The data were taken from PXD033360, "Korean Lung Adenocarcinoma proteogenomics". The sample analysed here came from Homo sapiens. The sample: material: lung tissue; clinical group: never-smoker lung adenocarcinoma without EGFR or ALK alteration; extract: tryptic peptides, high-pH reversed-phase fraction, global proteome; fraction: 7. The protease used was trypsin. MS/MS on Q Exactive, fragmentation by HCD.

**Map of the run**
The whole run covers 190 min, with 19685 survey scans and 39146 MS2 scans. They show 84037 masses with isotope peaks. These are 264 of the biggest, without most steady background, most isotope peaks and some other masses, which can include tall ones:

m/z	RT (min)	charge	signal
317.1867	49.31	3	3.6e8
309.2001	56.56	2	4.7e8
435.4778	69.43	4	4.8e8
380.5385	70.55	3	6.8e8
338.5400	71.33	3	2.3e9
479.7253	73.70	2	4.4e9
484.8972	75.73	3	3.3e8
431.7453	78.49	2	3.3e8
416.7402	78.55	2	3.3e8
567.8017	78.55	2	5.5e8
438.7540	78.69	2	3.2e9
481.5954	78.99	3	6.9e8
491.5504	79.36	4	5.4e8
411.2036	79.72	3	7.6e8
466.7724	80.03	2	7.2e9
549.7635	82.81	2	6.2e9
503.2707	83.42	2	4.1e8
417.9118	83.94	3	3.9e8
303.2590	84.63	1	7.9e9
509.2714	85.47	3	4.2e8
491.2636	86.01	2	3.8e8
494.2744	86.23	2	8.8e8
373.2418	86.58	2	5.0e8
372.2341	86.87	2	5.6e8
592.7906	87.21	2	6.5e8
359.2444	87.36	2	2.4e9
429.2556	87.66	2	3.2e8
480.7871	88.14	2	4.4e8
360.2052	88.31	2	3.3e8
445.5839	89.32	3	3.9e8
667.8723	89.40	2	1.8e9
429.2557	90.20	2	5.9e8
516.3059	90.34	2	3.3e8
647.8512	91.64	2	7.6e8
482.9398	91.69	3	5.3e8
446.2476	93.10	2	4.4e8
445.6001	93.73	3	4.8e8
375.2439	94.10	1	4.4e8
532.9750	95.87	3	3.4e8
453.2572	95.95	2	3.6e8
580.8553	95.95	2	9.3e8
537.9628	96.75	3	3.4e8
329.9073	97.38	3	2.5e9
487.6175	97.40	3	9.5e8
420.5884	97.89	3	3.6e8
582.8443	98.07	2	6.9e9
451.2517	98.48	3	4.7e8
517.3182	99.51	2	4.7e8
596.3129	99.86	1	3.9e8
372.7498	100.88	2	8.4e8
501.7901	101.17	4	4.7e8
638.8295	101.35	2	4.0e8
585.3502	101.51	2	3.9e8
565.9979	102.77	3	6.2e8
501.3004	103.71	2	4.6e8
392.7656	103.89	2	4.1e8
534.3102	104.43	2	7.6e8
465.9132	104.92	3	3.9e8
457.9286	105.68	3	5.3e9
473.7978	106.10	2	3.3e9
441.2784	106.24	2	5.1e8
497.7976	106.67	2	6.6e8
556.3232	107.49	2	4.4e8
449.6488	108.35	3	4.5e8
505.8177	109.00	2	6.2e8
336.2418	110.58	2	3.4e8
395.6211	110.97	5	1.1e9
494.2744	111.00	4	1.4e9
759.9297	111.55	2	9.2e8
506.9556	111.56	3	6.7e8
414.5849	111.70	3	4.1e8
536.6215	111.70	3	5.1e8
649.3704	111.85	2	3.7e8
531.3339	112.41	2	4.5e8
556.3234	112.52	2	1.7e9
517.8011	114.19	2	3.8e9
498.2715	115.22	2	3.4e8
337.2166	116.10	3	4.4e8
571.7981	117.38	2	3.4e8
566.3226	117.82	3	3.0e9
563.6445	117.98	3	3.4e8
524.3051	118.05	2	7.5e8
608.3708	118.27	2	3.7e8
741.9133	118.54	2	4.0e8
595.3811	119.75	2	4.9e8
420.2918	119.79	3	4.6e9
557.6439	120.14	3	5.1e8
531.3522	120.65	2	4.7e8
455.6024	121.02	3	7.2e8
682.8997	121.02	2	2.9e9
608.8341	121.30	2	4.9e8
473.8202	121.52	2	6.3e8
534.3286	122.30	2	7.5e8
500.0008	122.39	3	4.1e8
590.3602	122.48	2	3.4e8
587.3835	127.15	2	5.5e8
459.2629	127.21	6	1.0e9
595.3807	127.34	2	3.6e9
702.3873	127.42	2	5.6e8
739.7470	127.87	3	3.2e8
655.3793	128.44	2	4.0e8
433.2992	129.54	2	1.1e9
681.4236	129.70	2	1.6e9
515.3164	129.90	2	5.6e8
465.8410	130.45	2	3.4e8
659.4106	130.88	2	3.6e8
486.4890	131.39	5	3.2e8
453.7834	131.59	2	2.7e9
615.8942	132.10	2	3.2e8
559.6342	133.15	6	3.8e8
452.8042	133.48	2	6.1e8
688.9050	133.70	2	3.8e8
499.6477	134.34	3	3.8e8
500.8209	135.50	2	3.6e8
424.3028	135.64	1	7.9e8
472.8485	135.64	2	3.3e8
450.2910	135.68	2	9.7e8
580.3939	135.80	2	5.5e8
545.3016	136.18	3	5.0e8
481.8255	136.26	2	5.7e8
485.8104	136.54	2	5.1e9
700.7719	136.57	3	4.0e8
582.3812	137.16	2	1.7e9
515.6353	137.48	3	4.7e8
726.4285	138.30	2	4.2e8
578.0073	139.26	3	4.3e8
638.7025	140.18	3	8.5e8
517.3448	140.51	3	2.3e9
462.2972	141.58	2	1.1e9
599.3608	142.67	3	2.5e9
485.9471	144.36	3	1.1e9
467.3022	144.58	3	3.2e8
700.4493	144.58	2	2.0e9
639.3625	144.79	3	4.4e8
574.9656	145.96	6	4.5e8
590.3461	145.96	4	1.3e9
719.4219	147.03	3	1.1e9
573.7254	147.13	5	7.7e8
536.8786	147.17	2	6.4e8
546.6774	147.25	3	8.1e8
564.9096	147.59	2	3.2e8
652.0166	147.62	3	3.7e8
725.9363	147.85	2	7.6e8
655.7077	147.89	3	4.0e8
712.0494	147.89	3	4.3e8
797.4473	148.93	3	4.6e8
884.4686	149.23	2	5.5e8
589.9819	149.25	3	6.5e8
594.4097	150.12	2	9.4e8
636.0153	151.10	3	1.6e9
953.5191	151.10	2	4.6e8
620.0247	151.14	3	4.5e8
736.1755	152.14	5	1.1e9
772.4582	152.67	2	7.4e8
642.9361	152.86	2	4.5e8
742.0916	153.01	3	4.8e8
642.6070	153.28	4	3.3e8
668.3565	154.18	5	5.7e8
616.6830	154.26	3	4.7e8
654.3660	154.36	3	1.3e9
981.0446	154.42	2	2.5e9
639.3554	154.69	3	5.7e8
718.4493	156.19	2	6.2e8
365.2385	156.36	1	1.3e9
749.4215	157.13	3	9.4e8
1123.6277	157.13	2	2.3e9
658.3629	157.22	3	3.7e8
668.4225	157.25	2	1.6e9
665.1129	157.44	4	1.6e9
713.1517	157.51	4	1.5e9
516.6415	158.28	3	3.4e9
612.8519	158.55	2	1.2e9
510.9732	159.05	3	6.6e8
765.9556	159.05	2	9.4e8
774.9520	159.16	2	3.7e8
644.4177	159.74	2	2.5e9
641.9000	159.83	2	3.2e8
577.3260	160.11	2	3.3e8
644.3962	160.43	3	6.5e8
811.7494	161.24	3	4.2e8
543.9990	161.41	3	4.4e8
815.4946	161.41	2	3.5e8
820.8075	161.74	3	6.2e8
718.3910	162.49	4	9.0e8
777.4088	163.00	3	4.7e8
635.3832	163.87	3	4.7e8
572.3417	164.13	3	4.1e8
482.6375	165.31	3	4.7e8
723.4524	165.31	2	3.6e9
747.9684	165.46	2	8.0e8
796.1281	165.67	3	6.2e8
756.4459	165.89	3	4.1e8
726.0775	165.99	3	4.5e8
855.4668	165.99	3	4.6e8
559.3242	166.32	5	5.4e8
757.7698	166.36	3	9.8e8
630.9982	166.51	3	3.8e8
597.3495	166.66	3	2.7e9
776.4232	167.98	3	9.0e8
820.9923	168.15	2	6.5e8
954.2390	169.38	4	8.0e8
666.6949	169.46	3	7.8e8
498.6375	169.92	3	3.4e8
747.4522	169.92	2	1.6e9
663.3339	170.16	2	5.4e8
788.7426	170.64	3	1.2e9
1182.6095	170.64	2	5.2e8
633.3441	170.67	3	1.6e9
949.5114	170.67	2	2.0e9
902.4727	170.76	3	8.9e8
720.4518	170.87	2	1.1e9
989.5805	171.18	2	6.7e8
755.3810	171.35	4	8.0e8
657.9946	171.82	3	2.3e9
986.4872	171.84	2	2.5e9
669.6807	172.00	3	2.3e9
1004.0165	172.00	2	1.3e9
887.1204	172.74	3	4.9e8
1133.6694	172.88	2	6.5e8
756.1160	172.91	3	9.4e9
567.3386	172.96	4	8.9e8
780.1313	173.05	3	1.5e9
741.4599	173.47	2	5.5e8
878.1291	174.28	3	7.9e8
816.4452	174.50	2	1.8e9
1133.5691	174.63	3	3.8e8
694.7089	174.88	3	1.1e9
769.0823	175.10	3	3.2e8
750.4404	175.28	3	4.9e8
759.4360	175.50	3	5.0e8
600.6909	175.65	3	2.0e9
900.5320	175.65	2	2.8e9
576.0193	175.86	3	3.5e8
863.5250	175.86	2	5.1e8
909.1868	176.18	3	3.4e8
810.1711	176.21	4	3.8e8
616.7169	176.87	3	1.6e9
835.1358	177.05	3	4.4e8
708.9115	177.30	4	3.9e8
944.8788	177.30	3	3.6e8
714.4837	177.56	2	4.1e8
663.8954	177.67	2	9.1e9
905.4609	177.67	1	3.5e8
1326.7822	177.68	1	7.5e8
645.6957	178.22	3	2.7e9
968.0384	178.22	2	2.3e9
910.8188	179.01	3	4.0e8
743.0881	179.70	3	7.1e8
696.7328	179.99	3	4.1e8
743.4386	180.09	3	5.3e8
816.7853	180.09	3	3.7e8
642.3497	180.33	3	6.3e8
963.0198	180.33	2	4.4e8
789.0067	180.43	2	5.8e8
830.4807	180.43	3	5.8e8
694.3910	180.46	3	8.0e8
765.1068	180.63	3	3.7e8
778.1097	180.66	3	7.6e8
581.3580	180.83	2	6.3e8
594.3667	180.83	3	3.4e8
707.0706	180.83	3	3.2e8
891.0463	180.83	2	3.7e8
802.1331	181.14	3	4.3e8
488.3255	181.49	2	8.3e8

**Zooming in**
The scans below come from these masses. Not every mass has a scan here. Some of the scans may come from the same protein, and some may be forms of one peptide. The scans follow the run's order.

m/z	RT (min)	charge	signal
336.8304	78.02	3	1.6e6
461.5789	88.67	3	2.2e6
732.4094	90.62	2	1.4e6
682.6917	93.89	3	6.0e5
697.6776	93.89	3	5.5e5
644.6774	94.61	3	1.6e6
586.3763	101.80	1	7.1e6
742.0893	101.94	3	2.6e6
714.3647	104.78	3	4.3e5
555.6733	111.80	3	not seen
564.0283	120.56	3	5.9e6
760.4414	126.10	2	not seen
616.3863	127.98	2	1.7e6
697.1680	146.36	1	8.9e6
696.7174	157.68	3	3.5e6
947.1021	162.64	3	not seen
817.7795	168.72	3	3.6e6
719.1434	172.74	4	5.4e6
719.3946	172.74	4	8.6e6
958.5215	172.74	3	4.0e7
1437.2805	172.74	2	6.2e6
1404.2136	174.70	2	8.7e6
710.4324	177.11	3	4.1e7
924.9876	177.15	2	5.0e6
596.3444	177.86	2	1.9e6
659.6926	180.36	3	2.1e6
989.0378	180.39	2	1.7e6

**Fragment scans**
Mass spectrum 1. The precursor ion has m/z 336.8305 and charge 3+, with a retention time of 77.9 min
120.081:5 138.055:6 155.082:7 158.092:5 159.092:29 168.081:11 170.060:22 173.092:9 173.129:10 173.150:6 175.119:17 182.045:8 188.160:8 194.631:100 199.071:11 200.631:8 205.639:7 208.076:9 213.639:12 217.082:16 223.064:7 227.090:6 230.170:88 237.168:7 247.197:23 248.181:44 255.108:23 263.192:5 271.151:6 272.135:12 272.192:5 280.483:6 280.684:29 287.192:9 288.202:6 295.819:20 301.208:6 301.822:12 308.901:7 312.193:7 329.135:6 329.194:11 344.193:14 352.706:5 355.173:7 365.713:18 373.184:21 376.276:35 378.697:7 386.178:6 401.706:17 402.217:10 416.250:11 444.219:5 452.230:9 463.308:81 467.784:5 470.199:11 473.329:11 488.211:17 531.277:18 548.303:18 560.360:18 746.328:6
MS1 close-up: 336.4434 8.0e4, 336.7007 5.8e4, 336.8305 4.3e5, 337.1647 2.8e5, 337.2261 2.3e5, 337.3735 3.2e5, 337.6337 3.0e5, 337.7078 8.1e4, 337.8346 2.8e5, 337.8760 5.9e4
Peak identities: none made
Assignment: not identified

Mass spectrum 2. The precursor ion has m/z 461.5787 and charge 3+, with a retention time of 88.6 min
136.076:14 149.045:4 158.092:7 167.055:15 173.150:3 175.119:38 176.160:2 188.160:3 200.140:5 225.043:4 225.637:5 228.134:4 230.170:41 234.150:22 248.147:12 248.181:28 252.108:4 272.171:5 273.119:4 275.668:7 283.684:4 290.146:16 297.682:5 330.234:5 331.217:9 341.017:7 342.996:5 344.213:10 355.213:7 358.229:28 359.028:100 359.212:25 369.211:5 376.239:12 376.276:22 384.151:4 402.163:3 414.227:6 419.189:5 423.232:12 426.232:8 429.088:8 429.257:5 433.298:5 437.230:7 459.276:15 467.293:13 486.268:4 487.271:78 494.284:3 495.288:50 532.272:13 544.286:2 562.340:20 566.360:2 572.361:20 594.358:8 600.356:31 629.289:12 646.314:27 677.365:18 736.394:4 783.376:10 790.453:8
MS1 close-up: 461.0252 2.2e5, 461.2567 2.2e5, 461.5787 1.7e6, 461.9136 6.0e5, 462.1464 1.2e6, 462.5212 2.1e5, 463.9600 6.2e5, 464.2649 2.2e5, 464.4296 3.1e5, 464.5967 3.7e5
Peak identities: y1 +R at 175.119, y2 +D at 290.146, y3 +E at 419.189, y4 +L at 532.272, y5 +N at 646.314, y6 +H at 783.376, b1 +[TMT6plex]-E at 359.212, b2 +Q at 487.271, b3 +I at 600.356, b4++ +H at 369.211, b5++ +N at 426.232, y1-NH3 at 158.092, y2-NH3 at 273.119, y3-NH3 at 402.163, y5-NH3 at 629.289, a1 at 331.217, a2 at 459.276, a3 at 572.361, whole tag at 230.170
Assignment: [TMT6plex]-EQIHNLEDR
Reliability: almost certain
From: Golgin subfamily A member 4 (GOLGA4, Q13439)

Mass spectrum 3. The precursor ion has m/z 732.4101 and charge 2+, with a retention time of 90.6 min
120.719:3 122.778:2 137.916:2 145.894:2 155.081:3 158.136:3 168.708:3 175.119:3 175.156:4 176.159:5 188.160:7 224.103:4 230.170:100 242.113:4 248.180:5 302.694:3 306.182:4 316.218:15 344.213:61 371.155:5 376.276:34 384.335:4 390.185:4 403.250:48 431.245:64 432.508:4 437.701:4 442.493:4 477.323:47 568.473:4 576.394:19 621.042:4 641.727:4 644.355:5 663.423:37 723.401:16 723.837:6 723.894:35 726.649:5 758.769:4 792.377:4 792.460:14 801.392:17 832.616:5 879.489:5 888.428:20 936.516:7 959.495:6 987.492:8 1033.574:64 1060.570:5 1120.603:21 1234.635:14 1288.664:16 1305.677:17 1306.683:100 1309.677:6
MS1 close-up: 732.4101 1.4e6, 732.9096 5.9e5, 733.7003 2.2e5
Peak identities: y1 +K[TMT6plex] at 376.276, y2 +T at 477.323, y3 +V at 576.394, y4 +S at 663.423, y5 +E at 792.460, y6 +S at 879.489, y7 +G at 936.516, y8 +P at 1033.574, y9 +S at 1120.603, b1 +[TMT6plex]-N at 344.213, b2 +S at 431.245, b6 at 801.392, b7 +S at 888.428, b8 +V at 987.492, a1 at 316.218, a2 at 403.250, a8 at 959.495, p-H2O++ at 723.401, p-NH3++ at 723.894, int(PG) at 155.081, int(SPG-H2O) at 224.103, int(SPG) at 242.113, int(PGSE) at 371.155, whole tag at 230.170
Assignment: [TMT6plex]-NSPGSESVTK[TMT6plex]
Reliability: almost certain
From: A-kinase anchor protein 13 (AKAP13, Q12802)

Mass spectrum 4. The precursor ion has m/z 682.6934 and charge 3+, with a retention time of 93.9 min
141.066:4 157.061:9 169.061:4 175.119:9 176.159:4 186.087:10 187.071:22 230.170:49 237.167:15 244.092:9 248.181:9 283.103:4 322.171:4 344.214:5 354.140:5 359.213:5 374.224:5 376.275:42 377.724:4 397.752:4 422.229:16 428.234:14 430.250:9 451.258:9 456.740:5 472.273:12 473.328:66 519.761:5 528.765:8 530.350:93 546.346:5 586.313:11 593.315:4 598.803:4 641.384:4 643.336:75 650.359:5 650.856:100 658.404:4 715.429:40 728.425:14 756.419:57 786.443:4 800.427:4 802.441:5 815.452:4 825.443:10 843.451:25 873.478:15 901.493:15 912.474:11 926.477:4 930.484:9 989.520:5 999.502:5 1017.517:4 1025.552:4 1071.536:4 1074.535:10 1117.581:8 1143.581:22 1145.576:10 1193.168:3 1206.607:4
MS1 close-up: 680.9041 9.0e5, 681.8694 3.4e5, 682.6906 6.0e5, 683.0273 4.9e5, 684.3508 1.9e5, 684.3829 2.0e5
Peak identities: y1 +K[TMT6plex] at 376.275, y2 +P at 473.328, y2++ at 237.167, y3 +G at 530.350, y4 +Q at 658.404, y5 +G at 715.429, y7 +GE at 901.493, b1 +[TMT6plex]-N at 344.214, b2 +Q at 472.273, b4 +GG at 586.313, b5 +G at 643.336, b6 +L at 756.419, b7 +S at 843.451, b8 +S at 930.484, b9 +S at 1017.517, b10 +G at 1074.535, b11 +A at 1145.576, y4-NH3 at 641.384, b7-H2O at 825.443, b8-H2O at 912.474, b9-H2O at 999.502, a6 at 728.425, a7 at 815.452, a9 at 989.520, a11 at 1117.581, int(GE-H2O) at 169.061, int(QG) at 186.087, int(GE) at 187.071, int(GEG) at 244.092, whole tag at 230.170
Assignment: [TMT6plex]-NQGGGLSSSGAGEGQGPK[TMT6plex]
Reliability: almost certain
From: Bifunctional glutamate/proline--tRNA ligase (EPRS1, P07814)

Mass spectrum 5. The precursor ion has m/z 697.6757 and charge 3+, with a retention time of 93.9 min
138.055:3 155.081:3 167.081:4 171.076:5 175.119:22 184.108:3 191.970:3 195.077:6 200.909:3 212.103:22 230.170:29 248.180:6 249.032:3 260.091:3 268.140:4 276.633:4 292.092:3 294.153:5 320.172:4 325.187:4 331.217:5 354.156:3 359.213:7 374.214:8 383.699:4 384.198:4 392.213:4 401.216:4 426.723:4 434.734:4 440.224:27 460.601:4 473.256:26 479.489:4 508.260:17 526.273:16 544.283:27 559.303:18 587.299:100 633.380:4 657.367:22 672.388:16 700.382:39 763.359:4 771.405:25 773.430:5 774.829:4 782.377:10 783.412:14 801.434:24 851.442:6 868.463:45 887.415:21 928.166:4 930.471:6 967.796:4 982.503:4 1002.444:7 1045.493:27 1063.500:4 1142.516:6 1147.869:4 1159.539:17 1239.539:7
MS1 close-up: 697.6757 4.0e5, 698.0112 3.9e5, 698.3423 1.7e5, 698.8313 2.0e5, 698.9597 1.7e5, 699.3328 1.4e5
Peak identities: y1 +R at 175.119, y3 +AQ at 374.214, b1 +[TMT6plex]-E at 359.213, b2 +N at 473.256, b3 +N at 587.299, b4 +L at 700.382, b5 +T at 801.434, b6 +E at 930.471, b7 +D at 1045.493, b8 +N at 1159.539, y5-CH4SO at 544.283, y6-CH4SO at 657.367, y8-CH4SO at 868.463, y9-CH4SO at 982.503, b5-H2O at 783.412, b8-NH3 at 1142.516, a1 at 331.217, a3 at 559.303, a4 at 672.388, a5 at 773.430, int(NP-CO) at 184.108, int(NP) at 212.103, int(PNL) at 325.187, whole tag at 230.170
Assignment: [TMT6plex]-ENNLTEDNPNLSM[Oxidation]AQR
Reliability: highly likely
From: Sentrin-specific protease 7 (SENP7, Q9BQF6)

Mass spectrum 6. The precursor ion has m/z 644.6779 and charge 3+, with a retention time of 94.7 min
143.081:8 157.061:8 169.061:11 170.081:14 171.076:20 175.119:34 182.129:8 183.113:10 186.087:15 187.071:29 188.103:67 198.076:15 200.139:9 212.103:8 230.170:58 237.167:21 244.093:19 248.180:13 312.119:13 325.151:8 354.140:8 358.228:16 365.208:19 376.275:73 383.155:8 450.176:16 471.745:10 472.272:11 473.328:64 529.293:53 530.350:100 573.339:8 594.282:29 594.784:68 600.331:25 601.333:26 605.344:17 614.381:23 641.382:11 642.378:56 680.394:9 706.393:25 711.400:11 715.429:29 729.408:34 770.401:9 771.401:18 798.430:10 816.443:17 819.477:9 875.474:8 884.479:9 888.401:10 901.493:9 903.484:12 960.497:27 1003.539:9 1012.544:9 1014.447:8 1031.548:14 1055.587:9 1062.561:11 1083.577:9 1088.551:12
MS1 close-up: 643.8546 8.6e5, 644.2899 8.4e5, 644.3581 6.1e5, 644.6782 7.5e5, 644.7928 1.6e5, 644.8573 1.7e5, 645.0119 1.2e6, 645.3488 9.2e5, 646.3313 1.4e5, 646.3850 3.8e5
Against scan 4, this peptide measures about 114.05 Da lighter. Shared peaks include that scan's y1, y2, y2++, y3, y5 and y7. Shifted by that mass: that scan's b2 to 358.228 (b1 here), b4 to 472.272 (b3 here), b5 to 529.293 (b4 here), b6 to 642.378 (b5 here), b7 to 729.408 (b6 here).
Peak identities: y1 +K[TMT6plex] at 376.275, y2 +P at 473.328, y2++ at 237.167, y3 +G at 530.350, y5 +GQ at 715.429, y7 +GE at 901.493, b1 +[TMT6plex]-Q at 358.228, b3 +GG at 472.272, b4 +G at 529.293, b5 +L at 642.378, b6 +S at 729.408, b7 +S at 816.443, b9 +SG at 960.497, b11 +AG at 1088.551, y4-NH3 at 641.382, b6-H2O at 711.400, b7-H2O at 798.430, a5 at 614.381, int(GE-H2O) at 169.061, int(GQ) at 186.087, int(GE) at 187.071, int(GEG) at 244.093, whole tag at 230.170
Assignment: [TMT6plex]-QGGGLSSSGAGEGQGPK[TMT6plex]
Reliability: almost certain
From: Bifunctional glutamate/proline--tRNA ligase (EPRS1, P07814)

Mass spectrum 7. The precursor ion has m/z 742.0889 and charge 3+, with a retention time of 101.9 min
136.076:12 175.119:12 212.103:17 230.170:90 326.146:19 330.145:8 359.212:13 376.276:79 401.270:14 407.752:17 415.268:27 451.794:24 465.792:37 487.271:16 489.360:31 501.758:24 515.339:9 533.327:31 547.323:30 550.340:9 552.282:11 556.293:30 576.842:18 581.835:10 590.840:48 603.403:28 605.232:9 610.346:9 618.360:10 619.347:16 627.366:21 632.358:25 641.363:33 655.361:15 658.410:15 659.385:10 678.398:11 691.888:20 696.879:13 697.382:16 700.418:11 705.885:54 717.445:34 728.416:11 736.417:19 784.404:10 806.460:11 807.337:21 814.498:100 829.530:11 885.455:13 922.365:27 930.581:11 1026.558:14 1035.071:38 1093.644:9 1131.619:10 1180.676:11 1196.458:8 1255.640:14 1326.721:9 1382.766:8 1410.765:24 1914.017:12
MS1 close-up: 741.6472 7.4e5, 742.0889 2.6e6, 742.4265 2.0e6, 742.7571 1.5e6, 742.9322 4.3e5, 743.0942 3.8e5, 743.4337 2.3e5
Peak identities: y1 +K[TMT6plex] at 376.276, y2 +L at 489.360, y3 +N at 603.403, y4 +N at 717.445, y5 +P at 814.498, y5++ at 407.752, y8 +STE at 1131.619, b3 +[TMT6plex]-NK[TMT6plex]Q at 829.530, b3++ at 415.268, b4 +T at 930.581, b4++ at 465.792, b5 +Y at 1093.644, b5++ at 547.323, b6 +S at 1180.676, b6++ at 590.840, b7++ +T at 641.363, b8 +E at 1410.765, b8++ at 705.885, y4-NH3 at 700.418, b6-H2O++ at 581.835, b7-H2O++ at 632.358, b8-H2O++ at 696.879, a8 at 1382.766, p-NH3+++ at 736.417, int(PN) at 212.103, int(PNN) at 326.146, imm Y at 136.076, whole tag at 230.170, b8-H2O++ isotope at 697.382
Assignment: [TMT6plex]-NK[TMT6plex]QTYSTEPNNLK[TMT6plex]
Reliability: almost certain
From: Large ribosomal subunit protein eL28 (RPL28, P46779)
Likely interfering peptide: [TMT6plex]-SVVYQQSSK[TMT6plex], charge 2, m/z 742.43; its peaks: b3 at 515.339, y3 at 550.340, b4 at 678.398, b5 at 806.460

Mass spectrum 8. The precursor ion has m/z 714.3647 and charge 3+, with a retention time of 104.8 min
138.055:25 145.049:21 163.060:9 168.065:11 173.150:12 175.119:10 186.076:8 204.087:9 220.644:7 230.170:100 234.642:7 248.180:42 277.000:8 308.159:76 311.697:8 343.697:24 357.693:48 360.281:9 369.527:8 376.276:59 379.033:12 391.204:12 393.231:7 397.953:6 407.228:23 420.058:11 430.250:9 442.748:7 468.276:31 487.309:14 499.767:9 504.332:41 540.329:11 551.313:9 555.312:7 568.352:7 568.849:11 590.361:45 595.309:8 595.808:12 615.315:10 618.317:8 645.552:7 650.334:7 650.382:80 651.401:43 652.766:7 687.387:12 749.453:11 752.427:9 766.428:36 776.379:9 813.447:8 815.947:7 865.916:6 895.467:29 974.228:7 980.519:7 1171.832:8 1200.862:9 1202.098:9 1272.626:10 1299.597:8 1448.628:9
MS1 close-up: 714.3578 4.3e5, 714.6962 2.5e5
Peak identities: y1 +K[TMT6plex] at 376.276, y2 +Q at 504.332, y3 +F at 651.401, y4 +D at 766.428, y5 +E at 895.467, b2 +[TMT6plex]-TH at 468.276, b2++ at 234.642, b3 +M[Oxidation] at 615.315, b3++ at 308.159, b4++ +V at 357.693, b5 +V at 813.447, b5++ at 407.228, b6++ +A at 442.748, b7++ +N at 499.767, y2-NH3 at 487.309, b3-CH4SO at 551.313, b4-CH4SO at 650.382, b5-CH4SO at 749.453, b7-H2O at 980.519, whole tag at 230.170
Assignment: [TMT6plex]-THM[Oxidation]VVANTM[Oxidation]EDFQK[TMT6plex]
Reliability: almost certain
From: Bifunctional glutamate/proline--tRNA ligase (EPRS1, P07814)

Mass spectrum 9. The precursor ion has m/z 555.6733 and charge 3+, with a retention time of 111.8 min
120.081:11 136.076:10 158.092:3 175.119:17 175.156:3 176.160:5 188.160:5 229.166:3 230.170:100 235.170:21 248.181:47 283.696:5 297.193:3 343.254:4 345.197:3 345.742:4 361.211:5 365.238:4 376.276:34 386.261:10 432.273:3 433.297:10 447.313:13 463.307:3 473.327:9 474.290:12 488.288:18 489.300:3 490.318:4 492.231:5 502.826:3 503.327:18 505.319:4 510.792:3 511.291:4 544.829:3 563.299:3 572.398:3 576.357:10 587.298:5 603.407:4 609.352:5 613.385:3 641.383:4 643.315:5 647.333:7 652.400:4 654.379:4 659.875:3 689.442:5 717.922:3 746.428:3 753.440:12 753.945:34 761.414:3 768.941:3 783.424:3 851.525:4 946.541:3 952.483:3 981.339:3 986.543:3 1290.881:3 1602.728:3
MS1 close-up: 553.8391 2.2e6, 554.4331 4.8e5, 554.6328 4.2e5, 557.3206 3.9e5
Peak identities: y1 +K[TMT6plex] at 376.276, y2 +A at 447.313, y3 +E at 576.357, y4 +L at 689.442, y6 +QE at 946.541, y7++ +K[TMT6plex] at 652.400, b1 +[TMT6plex]-M at 361.211, b4++ +K[TMT6plex]QE at 488.288, b5++ +L at 544.829, b6++ +E at 609.352, whole tag at 230.170
Assignment: [TMT6plex]-MK[TMT6plex]QELEAK[TMT6plex] with an M+1 precursor
Reliability: almost certain
From: Golgin subfamily A member 4 (GOLGA4, Q13439)

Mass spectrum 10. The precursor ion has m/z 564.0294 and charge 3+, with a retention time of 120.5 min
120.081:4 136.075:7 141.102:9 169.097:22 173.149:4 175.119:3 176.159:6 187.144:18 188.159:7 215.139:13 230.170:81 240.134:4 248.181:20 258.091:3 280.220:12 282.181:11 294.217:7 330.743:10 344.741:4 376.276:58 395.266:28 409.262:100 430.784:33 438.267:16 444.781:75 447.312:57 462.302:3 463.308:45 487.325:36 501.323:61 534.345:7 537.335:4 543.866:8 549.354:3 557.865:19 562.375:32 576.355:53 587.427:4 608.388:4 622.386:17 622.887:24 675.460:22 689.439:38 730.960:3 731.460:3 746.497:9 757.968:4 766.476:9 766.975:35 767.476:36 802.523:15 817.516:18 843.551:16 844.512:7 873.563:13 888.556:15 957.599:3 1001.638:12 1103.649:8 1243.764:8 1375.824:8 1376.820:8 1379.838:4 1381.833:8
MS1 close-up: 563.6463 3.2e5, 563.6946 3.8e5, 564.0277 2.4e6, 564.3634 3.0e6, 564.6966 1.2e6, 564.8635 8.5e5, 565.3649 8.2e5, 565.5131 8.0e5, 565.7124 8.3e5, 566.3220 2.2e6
Peak identities: y1 +K[TMT6plex] at 376.276, y2 +A at 447.312, y3 +E at 576.355, y4 +L at 689.439, y5 +L at 802.523, y6 +A at 873.563, y8 +TE at 1103.649, b1 +[TMT6plex]-K[TMT6plex] at 587.427, b1++ at 294.217, b2++ +T at 344.741, b3 +E at 817.516, b3++ at 409.262, b4 +A at 888.556, b4++ at 444.781, b5 +L at 1001.638, b5++ at 501.323, b6++ +L at 557.865, b7 +E at 1243.764, b7++ at 622.386, b6-NH3++ at 549.354, whole tag at 230.170, b7++ isotope at 622.887
Assignment: [TMT6plex]-K[TMT6plex]TEALLEAK[TMT6plex]
Reliability: almost certain
From: Golgin subfamily A member 4 (GOLGA4, Q13439)

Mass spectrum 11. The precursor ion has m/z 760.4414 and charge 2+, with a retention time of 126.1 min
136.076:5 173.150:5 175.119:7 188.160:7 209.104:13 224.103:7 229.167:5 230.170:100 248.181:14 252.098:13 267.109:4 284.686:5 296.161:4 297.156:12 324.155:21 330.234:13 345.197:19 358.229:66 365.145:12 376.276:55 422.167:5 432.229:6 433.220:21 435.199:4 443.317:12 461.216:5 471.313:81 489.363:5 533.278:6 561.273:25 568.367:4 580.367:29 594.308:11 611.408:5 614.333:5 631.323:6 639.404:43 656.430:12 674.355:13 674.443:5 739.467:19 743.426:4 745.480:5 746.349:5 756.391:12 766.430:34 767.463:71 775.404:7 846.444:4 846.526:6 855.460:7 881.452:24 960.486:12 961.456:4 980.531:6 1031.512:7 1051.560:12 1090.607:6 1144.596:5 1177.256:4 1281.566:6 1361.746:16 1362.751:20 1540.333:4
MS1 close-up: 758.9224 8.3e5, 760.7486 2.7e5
Peak identities: y1 +K[TMT6plex] at 376.276, y2 +L at 489.363, y4 +NA at 674.443, y5 +A at 745.480, y6 +T at 846.526, b1 +[TMT6plex]-D at 345.197, b2 +S at 432.229, b3 +E at 561.273, b4 +I at 674.355, b5 +T at 775.404, b6 +A at 846.444, b7 +N at 960.486, b8 +A at 1031.512, b9 +L at 1144.596, y4-H2O at 656.430, a3 at 533.278, whole tag at 230.170
Assignment: [TMT6plex]-DSEITANALK[TMT6plex]
Reliability: almost certain
From: Calpain-8 (CAPN8, A6NHC0)

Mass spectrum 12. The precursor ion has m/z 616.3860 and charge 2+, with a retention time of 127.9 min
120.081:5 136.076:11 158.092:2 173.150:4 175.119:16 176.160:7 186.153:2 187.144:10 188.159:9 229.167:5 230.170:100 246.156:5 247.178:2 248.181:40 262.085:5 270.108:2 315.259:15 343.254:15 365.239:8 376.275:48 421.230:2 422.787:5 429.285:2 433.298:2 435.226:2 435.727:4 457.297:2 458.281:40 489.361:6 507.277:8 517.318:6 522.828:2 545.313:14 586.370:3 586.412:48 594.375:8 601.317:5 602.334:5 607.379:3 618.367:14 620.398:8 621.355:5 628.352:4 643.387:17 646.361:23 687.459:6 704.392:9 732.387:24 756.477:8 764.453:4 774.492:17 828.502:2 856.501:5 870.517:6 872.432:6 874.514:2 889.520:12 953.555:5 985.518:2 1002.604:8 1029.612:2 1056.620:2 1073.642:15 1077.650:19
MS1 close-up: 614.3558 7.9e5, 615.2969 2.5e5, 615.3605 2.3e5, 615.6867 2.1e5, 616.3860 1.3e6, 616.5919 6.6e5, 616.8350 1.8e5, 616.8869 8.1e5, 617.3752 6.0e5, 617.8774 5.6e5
Peak identities: y1 +K[TMT6plex] at 376.275, y2 +L at 489.361, y3 +P at 586.412, y4 +T at 687.459, y5 +S at 774.492, y6 +D at 889.520, b1 +[TMT6plex]-L at 343.254, b2 +D at 458.281, b3 +S at 545.313, b4 +T at 646.361, b6 +PL at 856.501, y5-H2O at 756.477, b4-H2O at 628.352, a1 at 315.259, a3 at 517.318, a4 at 618.367, a6 at 828.502, p-H2O++ at 607.379, whole tag at 230.170
Assignment: [TMT6plex]-LDSTPLK[TMT6plex]
Reliability: almost certain
From: Katanin p60 ATPase-containing subunit A1 (KATNA1, O75449)

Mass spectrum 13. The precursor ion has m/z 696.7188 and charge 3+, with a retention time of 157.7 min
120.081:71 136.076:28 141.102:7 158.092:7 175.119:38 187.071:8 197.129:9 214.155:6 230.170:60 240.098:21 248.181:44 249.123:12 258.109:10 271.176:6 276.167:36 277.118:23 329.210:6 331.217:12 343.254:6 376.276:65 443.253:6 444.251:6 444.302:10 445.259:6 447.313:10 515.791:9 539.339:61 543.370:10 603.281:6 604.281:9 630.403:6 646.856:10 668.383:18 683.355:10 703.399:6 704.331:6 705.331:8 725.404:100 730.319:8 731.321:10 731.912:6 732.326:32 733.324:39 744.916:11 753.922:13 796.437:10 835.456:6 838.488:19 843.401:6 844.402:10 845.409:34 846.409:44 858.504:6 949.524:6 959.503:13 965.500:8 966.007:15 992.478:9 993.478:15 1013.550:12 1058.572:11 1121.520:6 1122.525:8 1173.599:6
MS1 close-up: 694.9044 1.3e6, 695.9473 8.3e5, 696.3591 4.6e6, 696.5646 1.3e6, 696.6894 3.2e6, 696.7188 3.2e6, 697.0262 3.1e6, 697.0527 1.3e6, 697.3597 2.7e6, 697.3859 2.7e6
Peak identities: y1 +R at 175.119, y5 at 683.355, y6 +L at 796.437, y7 +Y at 959.503, y8 +V at 1058.572, y9 +D at 1173.599, b1 +[TMT6plex]-T at 331.217, b2 +I at 444.302, b3 +V at 543.370, b4 +S at 630.403, b7++ +ERD at 515.791, b9++ +VY at 646.856, b10++ +L at 703.399, b11++ +T at 753.922, b12++ +Y at 835.456, y1-NH3 at 158.092, y2-NH3 at 271.176, b7-NH3 at 1013.550, b11-H2O++ at 744.916, imm Y at 136.076, whole tag at 230.170
Assignment: [TMT6plex]-TIVSERDVYLTYMLR
Reliability: almost certain
From: TraB domain-containing protein (TRABD, Q9H4I3)

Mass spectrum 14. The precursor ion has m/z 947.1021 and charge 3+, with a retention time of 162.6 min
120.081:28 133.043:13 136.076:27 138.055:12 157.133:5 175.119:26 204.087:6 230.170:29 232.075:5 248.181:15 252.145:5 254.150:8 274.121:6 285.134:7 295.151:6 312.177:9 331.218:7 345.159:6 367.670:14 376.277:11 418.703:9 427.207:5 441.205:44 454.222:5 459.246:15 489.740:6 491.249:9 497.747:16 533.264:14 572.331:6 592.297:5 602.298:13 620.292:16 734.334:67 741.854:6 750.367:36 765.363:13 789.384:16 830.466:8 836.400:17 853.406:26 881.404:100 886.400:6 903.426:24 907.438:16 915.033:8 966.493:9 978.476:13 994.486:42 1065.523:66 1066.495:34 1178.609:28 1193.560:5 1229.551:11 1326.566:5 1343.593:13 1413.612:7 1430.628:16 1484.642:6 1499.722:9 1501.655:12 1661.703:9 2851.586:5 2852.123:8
Peak identities: y1 +R at 175.119, y2 +H at 312.177, y3 +F at 459.246, y4 +I at 572.331, y6 +GC[Carbamidomethyl] at 789.384, y7 +N at 903.426, y8 +Y at 1066.495, y9 +Y at 1229.551, y10 +N at 1343.593, y11 +S at 1430.628, y12 +A at 1501.655, y13 +C[Carbamidomethyl] at 1661.703, b1 +[TMT6plex]-T at 331.218, b2 +C[Carbamidomethyl] at 491.249, b3 +E at 620.292, b4 +N at 734.334, b5 +F at 881.404, b6 +L at 994.486, b7 +A at 1065.523, b8 +L at 1178.609, y2-NH3 at 295.151, y7-NH3 at 886.400, y10-NH3 at 1326.566, y11-NH3 at 1413.612, y12-NH3 at 1484.642, a3 at 592.297, a5 at 853.406, a6 at 966.493, int(C[Carbamidomethyl]A) at 232.075, int(LC[Carbamidomethyl]) at 274.121, int(FH) at 285.134, int(ALC[Carbamidomethyl]) at 345.159, imm F at 120.081, imm C(cam) at 133.043, imm Y at 136.076, whole tag at 230.170
Assignment: [TMT6plex]-TC[Carbamidomethyl]ENFLALC[Carbamidomethyl]ASNYYNGC[Carbamidomethyl]IFHR
Reliability: almost certain
From: Peptidyl-prolyl cis-trans isomerase-like 3 (PPIL3, Q9H2H8)

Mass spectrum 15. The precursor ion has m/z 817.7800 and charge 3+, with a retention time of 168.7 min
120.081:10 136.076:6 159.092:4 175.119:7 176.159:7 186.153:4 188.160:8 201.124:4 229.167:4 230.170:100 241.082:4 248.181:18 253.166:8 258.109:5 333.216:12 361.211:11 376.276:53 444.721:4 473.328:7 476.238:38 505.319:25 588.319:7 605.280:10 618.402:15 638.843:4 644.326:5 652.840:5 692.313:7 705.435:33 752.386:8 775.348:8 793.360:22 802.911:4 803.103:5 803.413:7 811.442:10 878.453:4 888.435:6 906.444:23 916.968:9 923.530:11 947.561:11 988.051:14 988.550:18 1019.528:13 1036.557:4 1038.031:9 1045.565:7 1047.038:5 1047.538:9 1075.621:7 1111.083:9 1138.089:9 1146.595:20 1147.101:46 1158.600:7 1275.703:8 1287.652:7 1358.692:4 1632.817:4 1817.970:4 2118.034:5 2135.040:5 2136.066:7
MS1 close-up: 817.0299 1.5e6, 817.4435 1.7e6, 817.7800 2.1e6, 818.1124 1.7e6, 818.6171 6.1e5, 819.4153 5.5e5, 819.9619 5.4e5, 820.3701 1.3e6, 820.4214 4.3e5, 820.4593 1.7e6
Peak identities: y1 +K[TMT6plex] at 376.276, y2 +E at 505.319, y2++ at 253.166, y3 +L at 618.402, y4 +S at 705.435, y6 +EL at 947.561, y7 +Q at 1075.621, y9 +EA at 1275.703, y14++ at 923.530, y15++ +E at 988.051, y16++ +D at 1045.565, b1 +[TMT6plex]-M at 361.211, b2 +D at 476.238, b3 +E at 605.280, b4 +S at 692.313, b5 +T at 793.360, b6 +L at 906.444, b7 +L at 1019.528, b8++ +R at 588.319, b9++ +E at 652.840, b11++ +AQ at 752.386, b12 +E at 1632.817, b14++ +LS at 916.968, b16++ +LE at 1038.031, y16-H2O++ at 1036.557, b5-H2O at 775.348, b6-H2O at 888.435, b8-NH3 at 1158.600, b9-NH3 at 1287.652, b9-NH3++ at 644.326, b10-NH3 at 1358.692, a1 at 333.216, a6 at 878.453, p-H2O+++ at 811.442, int(LS) at 201.124, int(QE) at 258.109, whole tag at 230.170, y15++ isotope at 988.550
Assignment: [TMT6plex]-MDESTLLREAQELSLEK[TMT6plex] with an M+1 precursor
Reliability: almost certain
From: TraB domain-containing protein (TRABD, Q9H4I3)

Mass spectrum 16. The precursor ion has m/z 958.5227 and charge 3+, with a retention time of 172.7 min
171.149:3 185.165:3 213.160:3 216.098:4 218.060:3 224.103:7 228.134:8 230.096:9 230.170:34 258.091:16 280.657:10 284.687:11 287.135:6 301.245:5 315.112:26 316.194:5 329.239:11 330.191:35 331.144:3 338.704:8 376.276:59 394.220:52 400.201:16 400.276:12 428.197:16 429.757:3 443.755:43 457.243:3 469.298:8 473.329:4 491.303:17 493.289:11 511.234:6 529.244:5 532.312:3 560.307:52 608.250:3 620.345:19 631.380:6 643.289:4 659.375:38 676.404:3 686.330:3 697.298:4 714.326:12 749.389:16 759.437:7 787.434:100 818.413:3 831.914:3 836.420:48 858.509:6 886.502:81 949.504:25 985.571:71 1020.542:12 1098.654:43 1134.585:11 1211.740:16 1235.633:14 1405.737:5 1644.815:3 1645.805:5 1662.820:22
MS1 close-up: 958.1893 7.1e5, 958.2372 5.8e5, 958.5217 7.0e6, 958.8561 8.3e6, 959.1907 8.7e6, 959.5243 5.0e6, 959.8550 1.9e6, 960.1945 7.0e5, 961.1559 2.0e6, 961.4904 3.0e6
Peak identities: y1 +K[TMT6plex] at 376.276, y2 +D at 491.303, y3 +E at 620.345, y4 +E at 749.389, y5 +S at 836.420, y6 +L at 949.504, y7 +A at 1020.542, y8 +N at 1134.585, y9 +T at 1235.633, y11 +GI at 1405.737, y13 +PC[Carbamidomethyl] at 1662.820, y13++ at 831.914, b1 +[TMT6plex]-V at 329.239, b2 +A at 400.276, b3 +C[Carbamidomethyl] at 560.307, b4 +V at 659.375, b5 +Q at 787.434, b6 +V at 886.502, b7 +V at 985.571, b8 +I at 1098.654, b9 +I at 1211.740, y5-H2O at 818.413, y13-H2O at 1644.815, y13-NH3 at 1645.805, a1 at 301.245, a3 at 532.312, a4 at 631.380, a5 at 759.437, a6 at 858.509, int(VI-CO) at 185.165, int(VI) at 213.160, int(TN) at 216.098, int(C[Carbamidomethyl]G) at 218.060, int(VQ) at 228.134, int(PC[Carbamidomethyl]-CO) at 230.096, int(PC[Carbamidomethyl]) at 258.091, int(TNA) at 287.135, int(PC[Carbamidomethyl]G) at 315.112, int(AC[Carbamidomethyl]V) at 331.144, int(IPC[Carbamidomethyl]G) at 428.197, int(PC[Carbamidomethyl]GIT) at 529.244, int(PC[Carbamidomethyl]GITN) at 643.289, whole tag at 230.170
Assignment: [TMT6plex]-VAC[Carbamidomethyl]VQVVIIPC[Carbamidomethyl]GITNALSEEDK[TMT6plex]
Reliability: almost certain
From: Bifunctional glutamate/proline--tRNA ligase (EPRS1, P07814)

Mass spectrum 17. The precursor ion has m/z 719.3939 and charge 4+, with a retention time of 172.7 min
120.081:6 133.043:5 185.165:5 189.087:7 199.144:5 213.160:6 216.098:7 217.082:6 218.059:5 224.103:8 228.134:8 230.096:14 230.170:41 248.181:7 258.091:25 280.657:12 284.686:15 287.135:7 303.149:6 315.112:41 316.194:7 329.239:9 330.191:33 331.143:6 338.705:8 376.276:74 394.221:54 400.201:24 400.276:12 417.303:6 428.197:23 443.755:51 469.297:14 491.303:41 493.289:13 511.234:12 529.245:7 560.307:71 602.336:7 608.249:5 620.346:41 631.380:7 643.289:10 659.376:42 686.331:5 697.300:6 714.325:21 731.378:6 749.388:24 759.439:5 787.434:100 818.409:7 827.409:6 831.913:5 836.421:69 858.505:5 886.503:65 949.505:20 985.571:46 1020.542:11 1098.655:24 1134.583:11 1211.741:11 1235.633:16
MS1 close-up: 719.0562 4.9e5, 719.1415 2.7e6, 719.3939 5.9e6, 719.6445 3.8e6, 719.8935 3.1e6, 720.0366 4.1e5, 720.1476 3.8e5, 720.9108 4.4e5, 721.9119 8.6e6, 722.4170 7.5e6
Peak identities: y1 +K[TMT6plex] at 376.276, y2 +D at 491.303, y3 +E at 620.346, y4 +E at 749.388, y5 +S at 836.421, y6 +L at 949.505, y7 +A at 1020.542, y8 +N at 1134.583, y9 +T at 1235.633, y13++ at 831.913, b1 +[TMT6plex]-V at 329.239, b2 +A at 400.276, b3 +C[Carbamidomethyl] at 560.307, b4 +V at 659.376, b5 +Q at 787.434, b6 +V at 886.503, b7 +V at 985.571, b8 +I at 1098.655, b9 +I at 1211.741, y3-H2O at 602.336, y4-H2O at 731.378, y5-H2O at 818.409, a4 at 631.380, a5 at 759.439, a6 at 858.505, int(VI-CO) at 185.165, int(SE-CO) at 189.087, int(VV) at 199.144, int(VI) at 213.160, int(TN) at 216.098, int(SE) at 217.082, int(C[Carbamidomethyl]G) at 218.059, int(VQ) at 228.134, int(PC[Carbamidomethyl]-CO) at 230.096, int(PC[Carbamidomethyl]) at 258.091, int(TNA) at 287.135, int(PC[Carbamidomethyl]G) at 315.112, int(AC[Carbamidomethyl]V) at 331.143, int(IPC[Carbamidomethyl]G) at 428.197, int(PC[Carbamidomethyl]GIT) at 529.245, int(PC[Carbamidomethyl]GITN) at 643.289, imm C(cam) at 133.043, whole tag at 230.170
Assignment: [TMT6plex]-VAC[Carbamidomethyl]VQVVIIPC[Carbamidomethyl]GITNALSEEDK[TMT6plex] with an M+1 precursor
Reliability: almost certain
From: Bifunctional glutamate/proline--tRNA ligase (EPRS1, P07814)

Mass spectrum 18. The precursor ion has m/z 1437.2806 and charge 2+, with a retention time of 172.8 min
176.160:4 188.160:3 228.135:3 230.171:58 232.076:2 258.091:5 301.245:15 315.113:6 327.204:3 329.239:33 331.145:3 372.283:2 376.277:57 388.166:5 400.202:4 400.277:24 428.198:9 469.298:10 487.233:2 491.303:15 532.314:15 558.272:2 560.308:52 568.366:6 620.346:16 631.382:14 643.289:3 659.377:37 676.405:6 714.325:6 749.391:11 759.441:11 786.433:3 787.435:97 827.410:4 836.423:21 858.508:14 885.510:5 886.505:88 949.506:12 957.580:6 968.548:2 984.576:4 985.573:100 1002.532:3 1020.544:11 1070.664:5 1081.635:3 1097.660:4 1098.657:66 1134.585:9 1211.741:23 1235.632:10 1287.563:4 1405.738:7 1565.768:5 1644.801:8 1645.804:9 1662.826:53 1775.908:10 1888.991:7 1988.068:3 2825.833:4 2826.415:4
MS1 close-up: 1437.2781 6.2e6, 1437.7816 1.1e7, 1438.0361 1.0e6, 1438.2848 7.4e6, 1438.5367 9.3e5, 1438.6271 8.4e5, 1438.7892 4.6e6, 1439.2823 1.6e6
The same neutral mass as scan 16, in a different charge state and at about the same time. Recurring here: that scan's y4, y5, y6, y7, y8, y9, y11 and y13.
Peak identities: y1 +K[TMT6plex] at 376.277, y2 +D at 491.303, y3 +E at 620.346, y4 +E at 749.391, y5 +S at 836.423, y6 +L at 949.506, y7 +A at 1020.544, y8 +N at 1134.585, y9 +T at 1235.632, y11 +GI at 1405.738, y12 +C[Carbamidomethyl] at 1565.768, y13 +P at 1662.826, y14 +I at 1775.908, y15 +I at 1888.991, y16 +V at 1988.068, b1 +[TMT6plex]-V at 329.239, b2 +A at 400.277, b3 +C[Carbamidomethyl] at 560.308, b4 +V at 659.377, b5 +Q at 787.435, b6 +V at 886.505, b7 +V at 985.573, b8 +I at 1098.657, b9 +I at 1211.741, y7-H2O at 1002.532, y13-H2O at 1644.801, y13-NH3 at 1645.804, b7-NH3 at 968.548, b8-NH3 at 1081.635, a1 at 301.245, a2 at 372.283, a3 at 532.314, a4 at 631.382, a5 at 759.441, a6 at 858.508, a7 at 957.580, a8 at 1070.664, int(VQ) at 228.135, int(AC[Carbamidomethyl]) at 232.076, int(PC[Carbamidomethyl]) at 258.091, int(PC[Carbamidomethyl]G) at 315.113, int(VQV) at 327.204, int(AC[Carbamidomethyl]V) at 331.145, int(C[Carbamidomethyl]VQ) at 388.166, int(IPC[Carbamidomethyl]G) at 428.198, int(C[Carbamidomethyl]VQV) at 487.233, int(PC[Carbamidomethyl]GITN) at 643.289, whole tag at 230.171
Assignment: [TMT6plex]-VAC[Carbamidomethyl]VQVVIIPC[Carbamidomethyl]GITNALSEEDK[TMT6plex]
Reliability: almost certain
From: Bifunctional glutamate/proline--tRNA ligase (EPRS1, P07814)

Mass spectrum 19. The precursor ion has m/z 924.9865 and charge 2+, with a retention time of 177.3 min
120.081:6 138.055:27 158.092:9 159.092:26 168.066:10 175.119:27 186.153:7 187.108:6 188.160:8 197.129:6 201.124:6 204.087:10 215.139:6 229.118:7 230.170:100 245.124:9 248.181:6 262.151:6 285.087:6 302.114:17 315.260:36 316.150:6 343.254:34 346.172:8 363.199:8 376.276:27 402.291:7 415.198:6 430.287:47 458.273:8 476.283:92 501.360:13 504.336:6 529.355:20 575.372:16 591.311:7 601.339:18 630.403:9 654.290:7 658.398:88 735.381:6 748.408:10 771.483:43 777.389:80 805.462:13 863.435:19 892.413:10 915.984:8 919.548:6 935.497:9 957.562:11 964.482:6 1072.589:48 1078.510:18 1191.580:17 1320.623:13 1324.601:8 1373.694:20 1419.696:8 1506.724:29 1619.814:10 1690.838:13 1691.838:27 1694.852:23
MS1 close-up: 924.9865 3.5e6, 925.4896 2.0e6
Peak identities: y1 +R at 175.119, y2 +S at 262.151, y3 +T at 363.199, y4 +L at 476.283, y5 +D at 591.311, y6 +W at 777.389, y7 +D at 892.413, y9 +IW at 1191.580, y10 +E at 1320.623, y11 +V at 1419.696, y12 +S at 1506.724, b1 +[TMT6plex]-L at 343.254, b2 +S at 430.287, b3 +V at 529.355, b4 +E at 658.398, b5 +I at 771.483, b6 +W at 957.562, b7 +D at 1072.589, b9 +WD at 1373.694, y1-NH3 at 158.092, y2-NH3 at 245.124, y3-NH3 at 346.172, y4-H2O at 458.273, a1 at 315.260, a2 at 402.291, a3 at 501.360, a4 at 630.403, p-H2O++ at 915.984, int(SV) at 187.108, int(LT-H2O) at 197.129, int(VE-CO) at 201.124, int(LT) at 215.139, int(VE) at 229.118, int(WD) at 302.114, int(SVE) at 316.150, int(IWD) at 415.198, imm W at 159.092, whole tag at 230.170
Assignment: [TMT6plex]-LSVEIWDWDLTSR
Reliability: almost certain
From: Protein kinase C beta type (PRKCB, P05771)

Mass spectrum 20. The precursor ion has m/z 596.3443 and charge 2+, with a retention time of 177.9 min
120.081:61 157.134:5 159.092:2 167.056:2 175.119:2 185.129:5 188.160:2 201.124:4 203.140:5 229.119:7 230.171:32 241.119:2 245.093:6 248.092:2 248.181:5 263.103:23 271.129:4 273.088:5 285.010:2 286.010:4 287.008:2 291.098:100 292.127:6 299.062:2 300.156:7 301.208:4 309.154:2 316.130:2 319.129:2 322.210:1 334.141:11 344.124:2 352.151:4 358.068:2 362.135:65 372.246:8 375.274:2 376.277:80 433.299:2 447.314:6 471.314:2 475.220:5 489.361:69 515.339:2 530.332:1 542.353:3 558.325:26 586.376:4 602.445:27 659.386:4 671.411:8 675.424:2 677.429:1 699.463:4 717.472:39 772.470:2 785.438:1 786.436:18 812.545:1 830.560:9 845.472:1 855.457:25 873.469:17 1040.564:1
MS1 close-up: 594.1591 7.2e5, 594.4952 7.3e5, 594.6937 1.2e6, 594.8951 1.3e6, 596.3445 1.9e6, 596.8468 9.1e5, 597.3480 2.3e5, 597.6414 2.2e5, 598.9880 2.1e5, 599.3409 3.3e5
Peak identities: y1 +K[TMT6plex] at 376.277, y2 +I at 489.361, y4 +LD at 717.472, y5 +L at 830.560, b3 +[Acetyl]-MST at 362.135, b4 +L at 475.220, y3-H2O at 586.376, y4-H2O at 699.463, y5-H2O at 812.545, b3-H2O at 344.124, a3 at 334.141, whole tag at 230.171
Assignment: [Acetyl]-MSTLLDIK[TMT6plex]
Reliability: highly likely
From: BAI1-associated protein 3 (BAIAP3, O94812)

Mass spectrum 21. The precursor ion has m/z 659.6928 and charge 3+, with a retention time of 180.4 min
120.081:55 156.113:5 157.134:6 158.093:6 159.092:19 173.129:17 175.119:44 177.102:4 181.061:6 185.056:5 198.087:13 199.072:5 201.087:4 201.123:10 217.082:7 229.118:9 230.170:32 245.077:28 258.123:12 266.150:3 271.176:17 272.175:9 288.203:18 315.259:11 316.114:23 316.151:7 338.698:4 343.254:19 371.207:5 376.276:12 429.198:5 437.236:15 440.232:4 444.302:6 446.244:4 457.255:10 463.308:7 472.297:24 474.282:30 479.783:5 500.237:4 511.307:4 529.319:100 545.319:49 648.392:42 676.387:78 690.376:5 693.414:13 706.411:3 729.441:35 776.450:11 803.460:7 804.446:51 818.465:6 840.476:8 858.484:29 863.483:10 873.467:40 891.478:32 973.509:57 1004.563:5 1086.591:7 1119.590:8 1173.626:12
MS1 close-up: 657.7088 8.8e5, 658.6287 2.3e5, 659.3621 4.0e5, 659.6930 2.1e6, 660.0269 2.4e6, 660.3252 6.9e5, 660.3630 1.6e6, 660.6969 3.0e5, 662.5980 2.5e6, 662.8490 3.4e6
Peak identities: y1 +R at 175.119, y2 +L at 288.203, y3 +W at 474.282, y4 +A at 545.319, y6 +AI at 729.441, y7 +E at 858.484, y8 +D at 973.509, y9 +I at 1086.591, y10 +S at 1173.626, b1 +[TMT6plex]-L at 343.254, b2 +E at 472.297, b3 +G at 529.319, b4 +F at 676.387, b5 +Q at 804.446, b6 +S at 891.478, b7 +I at 1004.563, b8 +D at 1119.590, y1-NH3 at 158.093, y2-NH3 at 271.176, y3-NH3 at 457.255, y7-H2O at 840.476, b3-H2O at 511.307, b6-H2O at 873.467, a1 at 315.259, a2 at 444.302, a4 at 648.392, a5 at 776.450, a6 at 863.483, int(SI-CO) at 173.129, int(EA) at 201.087, int(SI) at 201.123, int(DE-CO) at 217.082, int(ID) at 229.118, int(DE) at 245.077, int(AW) at 258.123, int(DEA) at 316.114, int(SID) at 316.151, int(IAW) at 371.207, int(IDEA) at 429.198, imm F at 120.081, imm W at 159.092, whole tag at 230.170
Assignment: [TMT6plex]-LEGFQSIDEAIAWLR
Reliability: almost certain
From: Protein FAM167A (FAM167A, Q96KS9)

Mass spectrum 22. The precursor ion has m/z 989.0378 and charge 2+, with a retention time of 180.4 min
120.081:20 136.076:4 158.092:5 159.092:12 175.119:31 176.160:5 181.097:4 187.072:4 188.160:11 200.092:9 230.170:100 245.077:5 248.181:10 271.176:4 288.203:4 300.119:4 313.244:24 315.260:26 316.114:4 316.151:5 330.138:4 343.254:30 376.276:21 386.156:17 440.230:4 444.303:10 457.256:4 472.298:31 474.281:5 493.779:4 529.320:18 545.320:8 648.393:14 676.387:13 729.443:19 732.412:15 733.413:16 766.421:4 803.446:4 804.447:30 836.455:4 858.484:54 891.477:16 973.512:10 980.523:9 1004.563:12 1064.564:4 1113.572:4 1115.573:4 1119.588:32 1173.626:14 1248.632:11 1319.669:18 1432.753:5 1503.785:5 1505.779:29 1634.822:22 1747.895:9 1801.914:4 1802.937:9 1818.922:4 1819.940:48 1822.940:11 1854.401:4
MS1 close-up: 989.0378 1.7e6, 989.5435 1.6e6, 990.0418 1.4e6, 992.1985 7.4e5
The same neutral mass as scan 21, at another charge and at about the same time. The peaks in common include that scan's y1, y2, y3, y4, y6, y7, y8 and y10.
Peak identities: y1 +R at 175.119, y2 +L at 288.203, y3 +W at 474.281, y4 +A at 545.320, y6 +AI at 729.443, y7 +E at 858.484, y8 +D at 973.512, y10 +SI at 1173.626, y13 +GFQ at 1505.779, y14 +E at 1634.822, b1 +[TMT6plex]-L at 343.254, b2 +E at 472.298, b3 +G at 529.320, b4 +F at 676.387, b5 +Q at 804.447, b6 +S at 891.477, b7 +I at 1004.563, b8 +D at 1119.588, b9 +E at 1248.632, b10 +A at 1319.669, b11 +I at 1432.753, b12 +A at 1503.785, y1-NH3 at 158.092, y2-NH3 at 271.176, y3-NH3 at 457.256, a1 at 315.260, a2 at 444.303, a4 at 648.393, p-NH3++ at 980.523, int(EG) at 187.072, int(DE) at 245.077, int(DEA) at 316.114, int(SID) at 316.151, imm F at 120.081, imm W at 159.092, whole tag at 230.170
Assignment: [TMT6plex]-LEGFQSIDEAIAWLR
Reliability: almost certain
From: Protein FAM167A (FAM167A, Q96KS9)

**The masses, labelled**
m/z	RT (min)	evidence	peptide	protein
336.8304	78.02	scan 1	unlabelled	-
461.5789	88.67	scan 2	[TMT6plex]-EQIHNLEDR	GOLGA4
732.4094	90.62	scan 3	[TMT6plex]-NSPGSESVTK[TMT6plex]	AKAP13
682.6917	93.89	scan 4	[TMT6plex]-NQGGGLSSSGAGEGQGPK[TMT6plex]	EPRS1
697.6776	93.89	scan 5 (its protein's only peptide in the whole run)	[TMT6plex]-ENNLTEDNPNLSM[Oxidation]AQR	SENP7 (rests on one peptide)
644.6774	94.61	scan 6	[TMT6plex]-QGGGLSSSGAGEGQGPK[TMT6plex]	EPRS1
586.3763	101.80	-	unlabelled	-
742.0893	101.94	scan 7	[TMT6plex]-NK[TMT6plex]QTYSTEPNNLK[TMT6plex]	RPL28
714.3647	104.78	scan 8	[TMT6plex]-THM[Oxidation]VVANTM[Oxidation]EDFQK[TMT6plex]	EPRS1
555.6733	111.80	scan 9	[TMT6plex]-MK[TMT6plex]QELEAK[TMT6plex] with an M+1 precursor	GOLGA4
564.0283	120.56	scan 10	[TMT6plex]-K[TMT6plex]TEALLEAK[TMT6plex]	GOLGA4
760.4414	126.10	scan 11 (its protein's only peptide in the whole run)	[TMT6plex]-DSEITANALK[TMT6plex]	CAPN8 (rests on one peptide)
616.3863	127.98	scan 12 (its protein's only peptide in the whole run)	[TMT6plex]-LDSTPLK[TMT6plex]	KATNA1 (rests on one peptide)
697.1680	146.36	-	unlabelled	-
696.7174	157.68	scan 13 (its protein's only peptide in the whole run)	[TMT6plex]-TIVSERDVYLTYMLR	TRABD (rests on one peptide)
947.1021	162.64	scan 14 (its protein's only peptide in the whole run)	[TMT6plex]-TC[Carbamidomethyl]ENFLALC[Carbamidomethyl]ASNYYNGC[Carbamidomethyl]IFHR	PPIL3 (rests on one peptide)
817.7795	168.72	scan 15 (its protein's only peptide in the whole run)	[TMT6plex]-MDESTLLREAQELSLEK[TMT6plex] with an M+1 precursor	TRABD (rests on one peptide)
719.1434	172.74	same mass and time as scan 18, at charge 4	[TMT6plex]-VAC[Carbamidomethyl]VQVVIIPC[Carbamidomethyl]GITNALSEEDK[TMT6plex]	EPRS1
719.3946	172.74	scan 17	[TMT6plex]-VAC[Carbamidomethyl]VQVVIIPC[Carbamidomethyl]GITNALSEEDK[TMT6plex] with an M+1 precursor	EPRS1
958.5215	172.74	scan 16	[TMT6plex]-VAC[Carbamidomethyl]VQVVIIPC[Carbamidomethyl]GITNALSEEDK[TMT6plex]	EPRS1
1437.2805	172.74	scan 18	[TMT6plex]-VAC[Carbamidomethyl]VQVVIIPC[Carbamidomethyl]GITNALSEEDK[TMT6plex]	EPRS1
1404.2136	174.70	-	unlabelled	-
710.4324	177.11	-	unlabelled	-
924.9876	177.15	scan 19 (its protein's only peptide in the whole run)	[TMT6plex]-LSVEIWDWDLTSR	PRKCB (rests on one peptide)
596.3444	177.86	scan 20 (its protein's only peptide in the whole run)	[Acetyl]-MSTLLDIK[TMT6plex]	BAIAP3 (rests on one peptide)
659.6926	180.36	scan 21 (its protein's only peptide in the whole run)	[TMT6plex]-LEGFQSIDEAIAWLR	FAM167A (rests on one peptide)
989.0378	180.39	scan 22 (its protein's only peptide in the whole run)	[TMT6plex]-LEGFQSIDEAIAWLR	FAM167A (rests on one peptide)

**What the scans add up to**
- Scans 2, 9 and 10: 3 peptides of Golgin subfamily A member 4 (GOLGA4, Q13439). These scans cover residues 717-724, 1223-1231 and 2131-2139 of its 2230 residues.
- Scans 4, 6, 8, 16, 17 and 18: 4 peptides of Bifunctional glutamate/proline--tRNA ligase (EPRS1, P07814). These scans cover residues 992-1009, 1299-1320 and 1422-1435 of its 1512 residues.
- Scans 13 and 15: 2 peptides of TraB domain-containing protein (TRABD, Q9H4I3). These scans cover residues 117-133 and 254-268 of its 376 residues.